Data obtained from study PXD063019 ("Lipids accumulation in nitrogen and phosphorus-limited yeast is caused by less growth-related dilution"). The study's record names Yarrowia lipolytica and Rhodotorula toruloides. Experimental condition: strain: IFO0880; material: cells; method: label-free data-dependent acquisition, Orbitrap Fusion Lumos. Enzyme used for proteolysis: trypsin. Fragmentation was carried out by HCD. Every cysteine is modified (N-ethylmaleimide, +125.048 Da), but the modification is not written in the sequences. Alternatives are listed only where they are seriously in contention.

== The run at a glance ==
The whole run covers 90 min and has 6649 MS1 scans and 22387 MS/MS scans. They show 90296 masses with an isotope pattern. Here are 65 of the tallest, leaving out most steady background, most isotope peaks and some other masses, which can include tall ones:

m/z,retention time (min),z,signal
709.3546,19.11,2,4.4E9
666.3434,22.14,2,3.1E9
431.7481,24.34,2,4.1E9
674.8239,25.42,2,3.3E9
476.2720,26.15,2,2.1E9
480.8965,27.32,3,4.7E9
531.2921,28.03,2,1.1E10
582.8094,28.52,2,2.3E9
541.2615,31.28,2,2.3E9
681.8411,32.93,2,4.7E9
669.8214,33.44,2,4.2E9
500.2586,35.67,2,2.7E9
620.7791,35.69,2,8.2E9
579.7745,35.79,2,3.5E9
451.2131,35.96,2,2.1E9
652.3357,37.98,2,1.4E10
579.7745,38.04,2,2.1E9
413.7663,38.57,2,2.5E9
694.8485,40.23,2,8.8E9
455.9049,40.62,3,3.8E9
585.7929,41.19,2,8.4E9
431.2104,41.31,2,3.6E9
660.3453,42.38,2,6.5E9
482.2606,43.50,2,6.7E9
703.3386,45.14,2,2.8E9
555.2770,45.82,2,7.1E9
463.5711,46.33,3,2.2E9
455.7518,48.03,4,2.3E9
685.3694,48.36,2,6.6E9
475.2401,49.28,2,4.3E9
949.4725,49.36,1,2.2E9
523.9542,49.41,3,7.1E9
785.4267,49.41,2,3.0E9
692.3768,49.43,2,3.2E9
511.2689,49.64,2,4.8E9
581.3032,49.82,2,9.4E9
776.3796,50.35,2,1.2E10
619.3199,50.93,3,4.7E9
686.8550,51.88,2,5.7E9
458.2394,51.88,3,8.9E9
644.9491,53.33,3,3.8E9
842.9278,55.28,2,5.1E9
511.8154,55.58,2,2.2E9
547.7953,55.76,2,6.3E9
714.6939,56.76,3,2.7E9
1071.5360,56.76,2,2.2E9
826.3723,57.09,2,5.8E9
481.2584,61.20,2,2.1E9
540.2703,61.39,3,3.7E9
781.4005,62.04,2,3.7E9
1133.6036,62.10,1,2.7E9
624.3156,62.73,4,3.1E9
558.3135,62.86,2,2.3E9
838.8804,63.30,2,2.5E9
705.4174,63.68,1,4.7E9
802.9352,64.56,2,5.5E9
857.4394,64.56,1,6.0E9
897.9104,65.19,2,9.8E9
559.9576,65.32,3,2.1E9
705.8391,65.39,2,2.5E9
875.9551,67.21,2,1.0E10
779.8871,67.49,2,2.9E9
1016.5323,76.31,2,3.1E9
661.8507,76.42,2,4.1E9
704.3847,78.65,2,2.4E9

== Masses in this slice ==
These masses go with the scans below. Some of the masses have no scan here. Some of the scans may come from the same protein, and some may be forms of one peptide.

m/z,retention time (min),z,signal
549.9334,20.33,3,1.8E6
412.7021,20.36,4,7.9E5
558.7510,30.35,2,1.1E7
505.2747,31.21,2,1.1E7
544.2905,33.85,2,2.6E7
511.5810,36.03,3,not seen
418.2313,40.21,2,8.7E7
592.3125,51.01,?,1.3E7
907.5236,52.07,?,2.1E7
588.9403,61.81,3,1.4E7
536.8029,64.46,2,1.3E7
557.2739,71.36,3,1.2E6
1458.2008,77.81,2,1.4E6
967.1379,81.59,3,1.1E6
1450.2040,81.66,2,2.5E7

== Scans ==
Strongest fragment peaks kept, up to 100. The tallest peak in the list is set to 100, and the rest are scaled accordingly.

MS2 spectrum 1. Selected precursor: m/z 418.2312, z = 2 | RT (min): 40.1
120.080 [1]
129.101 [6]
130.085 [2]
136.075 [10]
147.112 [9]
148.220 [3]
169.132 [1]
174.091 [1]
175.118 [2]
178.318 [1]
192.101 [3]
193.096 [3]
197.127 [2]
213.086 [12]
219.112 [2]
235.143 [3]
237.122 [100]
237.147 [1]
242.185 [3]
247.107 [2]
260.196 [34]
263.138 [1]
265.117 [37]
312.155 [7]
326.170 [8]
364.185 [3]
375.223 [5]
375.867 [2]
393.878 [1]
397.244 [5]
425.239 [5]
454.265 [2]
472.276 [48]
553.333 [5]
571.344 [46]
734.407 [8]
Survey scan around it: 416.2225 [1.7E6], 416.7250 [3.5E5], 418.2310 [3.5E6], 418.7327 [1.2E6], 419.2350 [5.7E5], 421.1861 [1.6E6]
Possible sequences:
  TYVPDIK (confidence 99%)
From: UROD/MetE-like protein (AAT19DRAFT_12876, A0A2T0AD07)
Matched peaks:
y1	147.112
y2	260.196
y3	375.223
y4	472.276
y5	571.344
y6	734.407
b2	265.117
b3	364.185
y1-H2O	129.101
y1-NH3	130.085
y2-H2O	242.185
y4-H2O	454.265
y5-H2O	553.333
b2-H2O	247.107
a2	237.122
internal-VP-CO	169.132
internal-VP	197.127
internal-PD	213.086
internal-YV-CO	235.143
internal-YV	263.138
internal-VPD	312.155
internal-PDI	326.170
internal-VPDI	425.239
imm(Y)	136.075

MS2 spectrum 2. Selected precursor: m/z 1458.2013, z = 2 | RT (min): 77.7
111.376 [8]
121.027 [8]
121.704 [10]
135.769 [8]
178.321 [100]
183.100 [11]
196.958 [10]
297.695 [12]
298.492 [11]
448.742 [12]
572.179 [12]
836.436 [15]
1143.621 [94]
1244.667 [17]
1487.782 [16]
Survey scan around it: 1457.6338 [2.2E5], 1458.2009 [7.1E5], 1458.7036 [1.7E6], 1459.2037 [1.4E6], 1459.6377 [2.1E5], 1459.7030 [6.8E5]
Possible sequences:
  M[Oxidation]QLSATDYGNFLANETPPISTSTIAEK (confidence 60%)
From: V-type proton ATPase subunit (Rt10032_c14g5365, A0A511KLU2), if the peptide is right
Matched peaks:
y8	836.436
y11	1143.621
y12	1244.667
y14	1487.782

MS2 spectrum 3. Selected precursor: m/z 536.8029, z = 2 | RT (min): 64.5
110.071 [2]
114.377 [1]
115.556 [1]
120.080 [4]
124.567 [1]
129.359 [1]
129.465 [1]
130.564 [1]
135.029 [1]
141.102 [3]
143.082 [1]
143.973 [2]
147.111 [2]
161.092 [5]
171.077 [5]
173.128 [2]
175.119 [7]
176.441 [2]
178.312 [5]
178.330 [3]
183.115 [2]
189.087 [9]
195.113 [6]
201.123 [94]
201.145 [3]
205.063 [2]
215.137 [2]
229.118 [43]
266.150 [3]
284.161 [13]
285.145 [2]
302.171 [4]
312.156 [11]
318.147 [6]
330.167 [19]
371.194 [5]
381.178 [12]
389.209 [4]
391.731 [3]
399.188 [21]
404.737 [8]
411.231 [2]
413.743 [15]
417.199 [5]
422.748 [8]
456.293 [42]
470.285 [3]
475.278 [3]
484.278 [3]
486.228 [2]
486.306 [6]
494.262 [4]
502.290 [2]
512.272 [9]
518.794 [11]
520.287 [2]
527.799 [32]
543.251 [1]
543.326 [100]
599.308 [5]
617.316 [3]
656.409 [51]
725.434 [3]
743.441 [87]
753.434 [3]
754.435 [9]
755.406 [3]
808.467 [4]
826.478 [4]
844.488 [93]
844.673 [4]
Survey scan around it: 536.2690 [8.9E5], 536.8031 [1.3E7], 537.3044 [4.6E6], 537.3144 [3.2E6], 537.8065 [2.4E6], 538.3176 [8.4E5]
Possible sequences:
  DLTSLSPLAR (confidence 99%)
From: CAF1B/HIR1 beta-propeller domain-containing protein (AAT19DRAFT_10067, A0A2T0A1S0)
Matched peaks:
y1	175.119
y4	456.293
y5	543.326
y6	656.409
y7	743.441
y8	844.488
y8 2+	422.748
b2	229.118
b3	330.167
b4	417.199
b6	617.316
y7-H2O	725.434
y8-H2O	826.478
y8-H2O 2+	413.743
y9-H2O 2+	470.285
b3-H2O	312.156
b4-H2O	399.188
b5-H2O	512.272
b6-H2O	599.308
a2	201.123
a3	302.171
prec-H2O 2+	527.799
internal-TS-CO	161.092
internal-TS-H2O	171.077
internal-TS	189.087
internal-LT	215.137

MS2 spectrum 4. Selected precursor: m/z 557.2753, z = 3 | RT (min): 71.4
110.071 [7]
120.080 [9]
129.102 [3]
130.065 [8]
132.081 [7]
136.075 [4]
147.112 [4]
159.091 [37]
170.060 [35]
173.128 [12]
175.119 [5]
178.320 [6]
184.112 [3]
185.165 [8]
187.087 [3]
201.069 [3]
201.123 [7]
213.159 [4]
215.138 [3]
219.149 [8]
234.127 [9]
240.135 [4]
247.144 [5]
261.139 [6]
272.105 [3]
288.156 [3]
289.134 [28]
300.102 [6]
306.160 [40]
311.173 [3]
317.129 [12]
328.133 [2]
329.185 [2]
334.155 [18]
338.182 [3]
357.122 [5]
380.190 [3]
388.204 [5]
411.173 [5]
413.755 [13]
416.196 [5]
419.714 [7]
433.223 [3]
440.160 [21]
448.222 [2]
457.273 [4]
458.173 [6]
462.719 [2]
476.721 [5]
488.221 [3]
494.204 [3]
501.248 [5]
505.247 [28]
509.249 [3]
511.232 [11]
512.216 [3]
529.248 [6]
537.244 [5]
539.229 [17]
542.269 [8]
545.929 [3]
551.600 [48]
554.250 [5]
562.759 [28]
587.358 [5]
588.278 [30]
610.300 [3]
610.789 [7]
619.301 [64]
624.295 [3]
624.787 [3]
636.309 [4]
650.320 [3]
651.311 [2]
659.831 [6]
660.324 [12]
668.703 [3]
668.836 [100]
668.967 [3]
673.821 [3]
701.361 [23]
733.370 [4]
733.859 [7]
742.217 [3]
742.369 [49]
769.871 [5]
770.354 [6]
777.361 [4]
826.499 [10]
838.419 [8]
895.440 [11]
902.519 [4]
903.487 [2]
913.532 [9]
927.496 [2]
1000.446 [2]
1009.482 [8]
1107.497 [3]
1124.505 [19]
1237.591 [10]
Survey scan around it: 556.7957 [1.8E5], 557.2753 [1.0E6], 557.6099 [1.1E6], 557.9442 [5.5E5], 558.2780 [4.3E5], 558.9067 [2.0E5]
Possible sequences:
  WFVLDNGHLSYYR (confidence 99%)
From: BY PROTMAP: gi|647398251|emb|CDR41975.1| RHTO0S06e08416g2_1 [Rhodosporidium toruloides] (FGENESH: predicted gene_3.517, A0A0K3CCC4)
Matched peaks:
y1	175.119
y2	338.182
y3	501.248
y4	588.278
y5	701.361
y6	838.419
y6 2+	419.714
y7	895.440
y7 2+	448.222
y8	1009.482
y8 2+	505.247
y9	1124.505
y9 2+	562.759
y10	1237.591
y10 2+	619.301
y11 2+	668.836
y12 2+	742.369
b2	334.155
b3	433.223
y9-NH3 2+	554.250
y10-H2O 2+	610.300
y10-NH3 2+	610.789
y11-H2O 2+	659.831
y11-NH3 2+	660.324
y12-H2O 2+	733.370
y12-NH3 2+	733.859
b8-NH3 2+	476.721
a2	306.160
prec-NH3 3+	551.600
internal-LS-CO	173.128
internal-VL-CO	185.165
internal-LS	201.123
internal-VL	213.159
internal-FV-CO	219.149
internal-FV	247.144
imm(H)	110.071
imm(F)	120.080
imm(Y)	136.075
imm(W)	159.091

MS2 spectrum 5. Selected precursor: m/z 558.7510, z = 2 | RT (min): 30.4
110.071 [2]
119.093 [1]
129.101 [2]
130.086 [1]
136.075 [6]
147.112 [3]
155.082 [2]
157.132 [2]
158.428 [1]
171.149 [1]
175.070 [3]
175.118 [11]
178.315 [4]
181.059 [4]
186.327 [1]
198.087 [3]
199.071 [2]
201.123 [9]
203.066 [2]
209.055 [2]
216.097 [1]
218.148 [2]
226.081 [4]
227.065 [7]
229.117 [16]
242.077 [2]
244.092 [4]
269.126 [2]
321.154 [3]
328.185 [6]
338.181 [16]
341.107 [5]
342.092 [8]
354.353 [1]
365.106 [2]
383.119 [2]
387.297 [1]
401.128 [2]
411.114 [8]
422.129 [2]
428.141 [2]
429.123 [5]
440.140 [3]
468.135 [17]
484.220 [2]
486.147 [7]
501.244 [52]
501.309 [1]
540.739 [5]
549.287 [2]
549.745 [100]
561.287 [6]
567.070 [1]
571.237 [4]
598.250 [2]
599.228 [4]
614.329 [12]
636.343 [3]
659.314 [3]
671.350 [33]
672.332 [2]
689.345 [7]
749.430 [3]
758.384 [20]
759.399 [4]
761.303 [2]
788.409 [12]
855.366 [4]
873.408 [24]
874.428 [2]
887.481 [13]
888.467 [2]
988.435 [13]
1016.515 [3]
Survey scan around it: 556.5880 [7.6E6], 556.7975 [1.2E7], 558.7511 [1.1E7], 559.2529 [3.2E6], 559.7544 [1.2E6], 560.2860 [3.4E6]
Possible sequences:
  QDDSGIYYR (confidence 99%)
From: DNA-(apurinic or apyrimidinic site) lyase (FGENESH: predicted gene_7.166, A0A0K3CHA7)
Matched peaks:
y1	175.118
y2	338.181
y3	501.244
y4	614.329
y5	671.350
y6	758.384
y7	873.408
y8	988.435
b2	244.092
y2-NH3	321.154
y3-NH3	484.220
b2-H2O	226.081
b2-NH3	227.065
b3-H2O	341.107
b3-NH3	342.092
b4-H2O	428.141
b4-NH3	429.123
b5-NH3	486.147
b6-H2O	598.250
b6-NH3	599.228
b7-H2O	761.303
a2	216.097
prec-H2O 2+	549.745
internal-DS-CO	175.070
internal-DS	203.066
imm(Y)	136.075

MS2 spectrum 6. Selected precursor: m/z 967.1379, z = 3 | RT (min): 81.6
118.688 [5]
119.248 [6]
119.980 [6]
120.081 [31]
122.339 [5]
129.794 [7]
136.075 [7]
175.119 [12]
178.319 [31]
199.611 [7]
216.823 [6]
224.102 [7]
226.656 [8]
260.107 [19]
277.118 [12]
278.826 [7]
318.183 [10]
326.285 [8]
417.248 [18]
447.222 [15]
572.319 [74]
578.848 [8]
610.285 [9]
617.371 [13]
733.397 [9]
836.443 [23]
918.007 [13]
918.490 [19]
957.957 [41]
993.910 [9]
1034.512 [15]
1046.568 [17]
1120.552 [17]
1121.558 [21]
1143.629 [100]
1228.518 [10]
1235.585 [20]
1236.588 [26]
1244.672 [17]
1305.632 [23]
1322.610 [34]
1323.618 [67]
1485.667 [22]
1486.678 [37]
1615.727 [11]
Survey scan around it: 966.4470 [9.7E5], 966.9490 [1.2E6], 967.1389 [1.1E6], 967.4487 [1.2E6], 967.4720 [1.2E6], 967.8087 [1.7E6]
Possible sequences:
  MQLSATDYGNFLANETPPISTSTIAEK (confidence 60%)
From: V-type proton ATPase subunit (Rt10032_c14g5365, A0A511KLU2), if the peptide is right
Matched peaks:
y8	836.443
y10	1046.568
y11	1143.629
y11 2+	572.319
y12	1244.672
b2	260.107
b11	1228.518
b12-H2O	1323.618
imm(F)	120.081
imm(Y)	136.075
Likely also present: LGFEYSDSDSVDTVELR [z=2] - y1 175.119, b3 318.183, y3 417.248, b4 447.222, b5 610.285, y8 918.490, y10 1120.552, y11 1235.585, y12 1322.610, y13 1485.667

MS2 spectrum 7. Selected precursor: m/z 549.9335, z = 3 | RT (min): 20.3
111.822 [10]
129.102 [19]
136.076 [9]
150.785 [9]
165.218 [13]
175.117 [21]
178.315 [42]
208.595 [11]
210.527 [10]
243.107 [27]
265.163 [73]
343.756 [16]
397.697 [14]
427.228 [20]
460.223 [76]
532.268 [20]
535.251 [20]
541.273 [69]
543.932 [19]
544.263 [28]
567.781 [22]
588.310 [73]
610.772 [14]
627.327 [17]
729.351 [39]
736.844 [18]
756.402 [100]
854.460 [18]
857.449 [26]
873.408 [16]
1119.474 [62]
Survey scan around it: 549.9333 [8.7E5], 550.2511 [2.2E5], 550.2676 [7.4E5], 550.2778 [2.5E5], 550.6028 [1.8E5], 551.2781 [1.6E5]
Possible sequences:
  SALRGEDGSMDTPRR (confidence 90%)
From: BY PROTMAP: gi|472586953|gb|EMS24452.1| mitochondrial carrier protein [Rhodosporidium toruloides NP11] gi|647394863|emb|CDR36097.1| RHTO0S01e14202g1_1 [Rhodosporidium toruloides] (FGENESH: predicted gene_9.147, A0A0K3CKH7)
Matched peaks:
y1	175.117
y4 2+	265.163
y8 2+	460.223
b7	729.351
b9	873.408
b11	1119.474
b12 2+	610.772
y5-NH3	627.327
y13-NH3 2+	736.844
prec-H2O 3+	543.932
prec-NH3 3+	544.263

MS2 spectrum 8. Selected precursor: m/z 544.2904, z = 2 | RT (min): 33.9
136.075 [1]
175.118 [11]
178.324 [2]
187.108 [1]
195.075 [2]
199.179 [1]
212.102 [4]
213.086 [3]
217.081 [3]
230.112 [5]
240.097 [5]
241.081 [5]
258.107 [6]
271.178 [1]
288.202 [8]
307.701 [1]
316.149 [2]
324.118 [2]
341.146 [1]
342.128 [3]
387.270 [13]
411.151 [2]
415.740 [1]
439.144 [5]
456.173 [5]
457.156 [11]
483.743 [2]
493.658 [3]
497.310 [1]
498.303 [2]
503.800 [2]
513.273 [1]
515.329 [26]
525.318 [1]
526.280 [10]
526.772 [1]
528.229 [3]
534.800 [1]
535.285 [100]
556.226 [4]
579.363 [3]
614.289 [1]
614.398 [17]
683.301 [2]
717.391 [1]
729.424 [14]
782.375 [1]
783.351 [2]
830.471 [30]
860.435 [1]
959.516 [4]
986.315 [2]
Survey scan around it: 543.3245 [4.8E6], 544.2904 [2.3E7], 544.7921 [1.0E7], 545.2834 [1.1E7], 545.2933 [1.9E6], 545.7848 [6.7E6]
Possible sequences:
  QETDVQVIR (confidence 99%)
From: BY PROTMAP: gi|472584722|gb|EMS22308.1| ab-hydrolase associated lipase [Rhodosporidium toruloides NP11] gi|647399171|emb|CDR43690.1| RHTO0S08e04478g1_1 [Rhodosporidium toruloides] (FGENESH: predicted gene_5.438, A0A0K3CEP1)
Matched peaks:
y1	175.118
y2	288.202
y3	387.270
y4	515.329
y5	614.398
y5 2+	307.701
y6	729.424
y7	830.471
y7 2+	415.740
y8	959.516
b2	258.107
y2-NH3	271.178
y4-NH3	498.303
b2-H2O	240.097
b2-NH3	241.081
b3-H2O	341.146
b3-NH3	342.128
b4-H2O	456.173
b4-NH3	457.156
b5-NH3	556.226
b6-H2O	683.301
b7-H2O	782.375
b7-NH3	783.351
a2	230.112
prec-H2O 2+	535.285
internal-TD	217.081
internal-TDV	316.149

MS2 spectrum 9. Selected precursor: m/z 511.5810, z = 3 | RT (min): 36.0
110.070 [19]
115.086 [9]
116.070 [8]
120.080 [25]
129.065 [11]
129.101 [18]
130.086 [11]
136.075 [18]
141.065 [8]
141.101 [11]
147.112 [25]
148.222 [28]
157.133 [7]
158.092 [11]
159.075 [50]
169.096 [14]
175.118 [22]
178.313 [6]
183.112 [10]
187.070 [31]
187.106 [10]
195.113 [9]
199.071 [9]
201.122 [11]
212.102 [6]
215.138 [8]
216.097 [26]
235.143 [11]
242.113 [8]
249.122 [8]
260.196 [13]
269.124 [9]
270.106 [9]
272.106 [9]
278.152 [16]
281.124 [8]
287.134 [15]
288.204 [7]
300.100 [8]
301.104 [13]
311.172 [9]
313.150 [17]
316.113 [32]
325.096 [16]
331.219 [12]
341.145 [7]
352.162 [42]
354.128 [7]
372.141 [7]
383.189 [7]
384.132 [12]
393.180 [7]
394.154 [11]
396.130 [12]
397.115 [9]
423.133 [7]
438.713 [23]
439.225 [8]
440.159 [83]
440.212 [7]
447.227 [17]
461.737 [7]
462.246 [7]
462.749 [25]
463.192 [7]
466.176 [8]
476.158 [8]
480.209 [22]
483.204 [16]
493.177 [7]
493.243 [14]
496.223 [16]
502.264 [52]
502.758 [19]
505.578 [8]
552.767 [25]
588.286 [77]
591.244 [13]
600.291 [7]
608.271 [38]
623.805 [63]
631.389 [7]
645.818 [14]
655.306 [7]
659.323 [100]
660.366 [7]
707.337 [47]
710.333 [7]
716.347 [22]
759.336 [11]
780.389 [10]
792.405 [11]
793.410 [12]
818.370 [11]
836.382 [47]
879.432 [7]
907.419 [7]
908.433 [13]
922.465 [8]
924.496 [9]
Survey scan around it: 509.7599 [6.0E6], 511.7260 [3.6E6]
Possible sequences:
  TNAAALDLSDDDRR (confidence 99%)
From: CAF1B/HIR1 beta-propeller domain-containing protein (AAT19DRAFT_10067, A0A2T0A1S0)
Matched peaks:
y1	175.118
y2	331.219
y7 2+	438.713
y8 2+	496.223
y9 2+	552.767
y10 2+	588.286
y11 2+	623.805
y12 2+	659.323
y13 2+	716.347
b2	216.097
b3	287.134
y1-NH3	158.092
y13-H2O 2+	707.337
b2-NH3	199.071
b3-H2O	269.124
b3-NH3	270.106
b4-NH3	341.145
prec-H2O 3+	505.578

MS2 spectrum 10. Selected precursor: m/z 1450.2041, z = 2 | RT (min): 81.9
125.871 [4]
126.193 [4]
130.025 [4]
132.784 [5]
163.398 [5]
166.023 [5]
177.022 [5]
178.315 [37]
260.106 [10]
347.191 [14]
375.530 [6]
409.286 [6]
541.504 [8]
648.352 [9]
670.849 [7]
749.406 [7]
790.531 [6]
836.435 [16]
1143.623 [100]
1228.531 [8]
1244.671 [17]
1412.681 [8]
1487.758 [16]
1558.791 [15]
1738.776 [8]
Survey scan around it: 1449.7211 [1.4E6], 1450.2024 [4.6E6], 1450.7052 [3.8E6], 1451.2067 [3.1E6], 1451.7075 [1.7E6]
Possible sequences:
  MQLSATDYGNFLANETPPISTSTIAEK (confidence 90%)
From: V-type proton ATPase subunit (Rt10032_c14g5365, A0A511KLU2)
Matched peaks:
y3	347.191
y6	648.352
y7	749.406
y8	836.435
y11	1143.623
y12	1244.671
y14	1487.758
y15	1558.791
b2	260.106
b11	1228.531
b16-H2O	1738.776

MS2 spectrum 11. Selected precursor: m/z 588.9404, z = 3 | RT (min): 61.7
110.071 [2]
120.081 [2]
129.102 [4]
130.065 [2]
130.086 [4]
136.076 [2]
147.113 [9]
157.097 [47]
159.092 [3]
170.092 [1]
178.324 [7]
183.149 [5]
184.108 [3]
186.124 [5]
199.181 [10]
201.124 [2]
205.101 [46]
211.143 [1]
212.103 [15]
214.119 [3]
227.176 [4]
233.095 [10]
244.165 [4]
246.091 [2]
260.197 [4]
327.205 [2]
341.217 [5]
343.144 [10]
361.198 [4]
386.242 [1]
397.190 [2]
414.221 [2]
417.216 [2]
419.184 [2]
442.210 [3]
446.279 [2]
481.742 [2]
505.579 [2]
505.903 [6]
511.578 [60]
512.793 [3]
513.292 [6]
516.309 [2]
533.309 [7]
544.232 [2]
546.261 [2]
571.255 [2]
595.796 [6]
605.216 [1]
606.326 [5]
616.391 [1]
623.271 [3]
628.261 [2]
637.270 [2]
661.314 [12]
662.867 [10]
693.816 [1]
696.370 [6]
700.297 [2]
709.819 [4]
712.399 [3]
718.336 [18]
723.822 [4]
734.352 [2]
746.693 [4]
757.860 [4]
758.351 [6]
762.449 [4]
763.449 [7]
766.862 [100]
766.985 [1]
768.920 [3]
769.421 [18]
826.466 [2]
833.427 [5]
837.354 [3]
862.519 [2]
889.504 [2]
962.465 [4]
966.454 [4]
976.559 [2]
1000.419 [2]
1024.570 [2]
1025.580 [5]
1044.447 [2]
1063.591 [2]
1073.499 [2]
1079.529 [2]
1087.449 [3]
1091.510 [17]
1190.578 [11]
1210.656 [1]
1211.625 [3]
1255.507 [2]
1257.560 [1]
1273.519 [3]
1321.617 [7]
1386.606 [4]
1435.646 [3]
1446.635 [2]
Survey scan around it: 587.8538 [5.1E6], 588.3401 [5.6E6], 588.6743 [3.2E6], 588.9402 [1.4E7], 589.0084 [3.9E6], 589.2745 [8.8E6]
Possible sequences:
  TMPNMVEEHYSWLK (confidence 99%)
From: BY PROTMAP: gi|647398251|emb|CDR41975.1| RHTO0S06e08416g2_1 [Rhodosporidium toruloides] (FGENESH: predicted gene_3.517, A0A0K3CCC4)
Matched peaks:
y1	147.113
y2	260.197
y3	446.279
y4	533.309
y5	696.370
y6	833.427
y6 2+	417.216
y7	962.465
y7 2+	481.742
y8	1091.510
y8 2+	546.261
y9	1190.578
y9 2+	595.796
y10	1321.617
y10 2+	661.314
y11	1435.646
y11 2+	718.336
y12 2+	766.862
y12 3+	511.578
b2	233.095
y1-H2O	129.102
y1-NH3	130.086
y8-H2O	1073.499
y11-NH3 2+	709.819
y12-H2O 2+	757.860
y12-NH3 2+	758.351
a2	205.101
internal-PN-CO	184.108
internal-PN	212.103
internal-NM	246.091
internal-MPN	343.144
internal-PNMV	442.210
internal-PNMVE	571.255
internal-PNMVEE	700.297
imm(H)	110.071
imm(Y)	136.076
imm(W)	159.092

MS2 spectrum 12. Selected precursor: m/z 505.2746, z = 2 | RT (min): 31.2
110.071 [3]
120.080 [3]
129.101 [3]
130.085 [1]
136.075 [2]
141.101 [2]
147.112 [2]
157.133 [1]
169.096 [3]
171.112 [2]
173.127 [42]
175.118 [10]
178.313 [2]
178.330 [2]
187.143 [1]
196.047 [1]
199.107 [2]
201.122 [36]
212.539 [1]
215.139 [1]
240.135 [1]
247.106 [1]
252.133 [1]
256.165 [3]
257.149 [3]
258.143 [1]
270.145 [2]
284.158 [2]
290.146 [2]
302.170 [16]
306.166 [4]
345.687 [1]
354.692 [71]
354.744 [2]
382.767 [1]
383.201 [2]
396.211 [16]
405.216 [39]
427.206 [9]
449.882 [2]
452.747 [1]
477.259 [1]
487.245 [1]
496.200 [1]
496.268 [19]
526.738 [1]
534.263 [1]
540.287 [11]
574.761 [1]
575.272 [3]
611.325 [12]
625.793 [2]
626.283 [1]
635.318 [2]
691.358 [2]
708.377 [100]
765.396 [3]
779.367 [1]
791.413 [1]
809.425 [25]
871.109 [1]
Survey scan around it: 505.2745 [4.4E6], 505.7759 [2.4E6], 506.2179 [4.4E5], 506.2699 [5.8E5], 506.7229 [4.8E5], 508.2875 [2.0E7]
Possible sequences:
  SLTPALHDR (confidence 99%)
From: DNA-(apurinic or apyrimidinic site) lyase (FGENESH: predicted gene_7.166, A0A0K3CHA7)
Matched peaks:
y1	175.118
y2	290.146
y3	427.206
y4	540.287
y5	611.325
y5 2+	306.166
y6	708.377
y6 2+	354.692
y7	809.425
y7 2+	405.216
b2	201.122
b3	302.170
y6-H2O 2+	345.687
y7-H2O	791.413
y7-H2O 2+	396.211
b3-H2O	284.158
a2	173.127
prec-H2O 2+	496.268
internal-PA-CO	141.101
internal-PA	169.096
internal-TP-CO	171.112
internal-LT-CO	187.143
internal-TP	199.107
internal-LT	215.139
internal-TPA-H2O	252.133
internal-TPA	270.145
internal-PALHD	534.263
imm(H)	110.071

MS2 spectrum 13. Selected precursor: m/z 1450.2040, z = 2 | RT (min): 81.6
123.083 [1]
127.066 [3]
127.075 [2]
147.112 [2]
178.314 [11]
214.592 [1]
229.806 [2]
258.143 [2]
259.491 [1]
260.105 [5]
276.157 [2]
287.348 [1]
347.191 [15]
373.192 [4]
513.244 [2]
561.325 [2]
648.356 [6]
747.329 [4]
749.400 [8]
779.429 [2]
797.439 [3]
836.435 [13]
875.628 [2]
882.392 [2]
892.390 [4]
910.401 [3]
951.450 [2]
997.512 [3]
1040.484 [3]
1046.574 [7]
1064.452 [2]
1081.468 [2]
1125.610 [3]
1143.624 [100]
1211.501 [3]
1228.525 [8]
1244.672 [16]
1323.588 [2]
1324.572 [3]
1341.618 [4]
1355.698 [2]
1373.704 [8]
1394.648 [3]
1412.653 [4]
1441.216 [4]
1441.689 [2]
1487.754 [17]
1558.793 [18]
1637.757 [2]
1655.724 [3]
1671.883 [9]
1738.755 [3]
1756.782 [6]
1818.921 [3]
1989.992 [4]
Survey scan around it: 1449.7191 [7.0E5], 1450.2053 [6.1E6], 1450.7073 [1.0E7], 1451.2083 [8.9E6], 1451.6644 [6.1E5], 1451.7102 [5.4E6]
The same precursor as scan 10 and at about the same time. Recurring here: that scan's y3, y6, y7, y8, y11, y12, y14 and y15.
Possible sequences:
  MQLSATDYGNFLANETPPISTSTIAEK (confidence 99%)
From: V-type proton ATPase subunit (Rt10032_c14g5365, A0A511KLU2)
Matched peaks:
y1	147.112
y2	276.157
y3	347.191
y5	561.325
y6	648.356
y7	749.400
y8	836.435
y10	1046.574
y11	1143.624
y12	1244.672
y13	1373.704
y14	1487.754
y15	1558.793
y16	1671.883
y17	1818.921
y19	1989.992
b2	260.105
b3	373.192
b7	747.329
b8	910.401
b10	1081.468
b11	1228.525
b12	1341.618
b13	1412.653
b15	1655.724
b16	1756.782
y2-H2O	258.143
y11-H2O	1125.610
y13-H2O	1355.698
b5-H2O	513.244
b8-H2O	892.390
b10-NH3	1064.452
b11-NH3	1211.501
b12-H2O	1323.588
b12-NH3	1324.572
b13-H2O	1394.648
b16-H2O	1738.755
prec-H2O 2+	1441.216
prec-NH3 2+	1441.689

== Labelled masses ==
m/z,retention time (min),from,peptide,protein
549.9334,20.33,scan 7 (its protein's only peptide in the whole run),SALRGEDGSMDTPRR,BY PROTMAP: gi|472586953|gb|EMS24452.1| mitochondrial carrier protein [Rhodosporidium toruloides NP11] gi|647394863|emb|CDR36097.1| RHTO0S01e14202g1_1 [Rhodosporidium toruloides] (A0A0K3CKH7) (rests on one peptide)
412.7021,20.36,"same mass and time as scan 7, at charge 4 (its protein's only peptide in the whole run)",SALRGEDGSMDTPRR,BY PROTMAP: gi|472586953|gb|EMS24452.1| mitochondrial carrier protein [Rhodosporidium toruloides NP11] gi|647394863|emb|CDR36097.1| RHTO0S01e14202g1_1 [Rhodosporidium toruloides] (A0A0K3CKH7) (rests on one peptide)
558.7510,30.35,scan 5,QDDSGIYYR,DNA-(apurinic or apyrimidinic site) lyase (A0A0K3CHA7)
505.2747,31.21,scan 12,SLTPALHDR,DNA-(apurinic or apyrimidinic site) lyase (A0A0K3CHA7)
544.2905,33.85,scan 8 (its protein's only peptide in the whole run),QETDVQVIR,BY PROTMAP: gi|472584722|gb|EMS22308.1| ab-hydrolase associated lipase [Rhodosporidium toruloides NP11] gi|647399171|emb|CDR43690.1| RHTO0S08e04478g1_1 [Rhodosporidium toruloides] (A0A0K3CEP1) (rests on one peptide)
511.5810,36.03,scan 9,TNAAALDLSDDDRR,CAF1B/HIR1 beta-propeller domain-containing protein (A0A2T0A1S0)
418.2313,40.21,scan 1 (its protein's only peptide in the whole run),TYVPDIK,UROD/MetE-like protein (A0A2T0AD07) (rests on one peptide)
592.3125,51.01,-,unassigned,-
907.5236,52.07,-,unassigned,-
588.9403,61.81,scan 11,TMPNMVEEHYSWLK,BY PROTMAP: gi|647398251|emb|CDR41975.1| RHTO0S06e08416g2_1 [Rhodosporidium toruloides] (A0A0K3CCC4)
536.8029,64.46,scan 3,DLTSLSPLAR,CAF1B/HIR1 beta-propeller domain-containing protein (A0A2T0A1S0)
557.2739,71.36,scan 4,WFVLDNGHLSYYR,BY PROTMAP: gi|647398251|emb|CDR41975.1| RHTO0S06e08416g2_1 [Rhodosporidium toruloides] (A0A0K3CCC4)
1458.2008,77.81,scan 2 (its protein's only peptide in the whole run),M[Oxidation]QLSATDYGNFLANETPPISTSTIAEK (uncertain),"V-type proton ATPase subunit (A0A511KLU2), if the peptide is right (rests on one peptide)"
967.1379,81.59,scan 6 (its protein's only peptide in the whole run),MQLSATDYGNFLANETPPISTSTIAEK (uncertain),"V-type proton ATPase subunit (A0A511KLU2), if the peptide is right (rests on one peptide)"
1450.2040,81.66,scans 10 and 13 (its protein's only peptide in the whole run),MQLSATDYGNFLANETPPISTSTIAEK,V-type proton ATPase subunit (A0A511KLU2) (rests on one peptide)

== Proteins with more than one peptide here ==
- Scans 3 and 9: 2 peptides of CAF1B/HIR1 beta-propeller domain-containing protein (AAT19DRAFT_10067, A0A2T0A1S0). These scans cover residues 39-52 and 224-233 of its 880 residues.
- Scans 4 and 11: 2 peptides of BY PROTMAP: gi|647398251|emb|CDR41975.1| RHTO0S06e08416g2_1 [Rhodosporidium toruloides] (FGENESH: predicted gene_3.517, A0A0K3CCC4). These scans cover residues 386-398 and 979-992 of its 1237 residues.
- Scans 5 and 12: 2 peptides of DNA-(apurinic or apyrimidinic site) lyase (FGENESH: predicted gene_7.166, A0A0K3CHA7). These scans cover residues 66-74 and 332-340 of its 491 residues.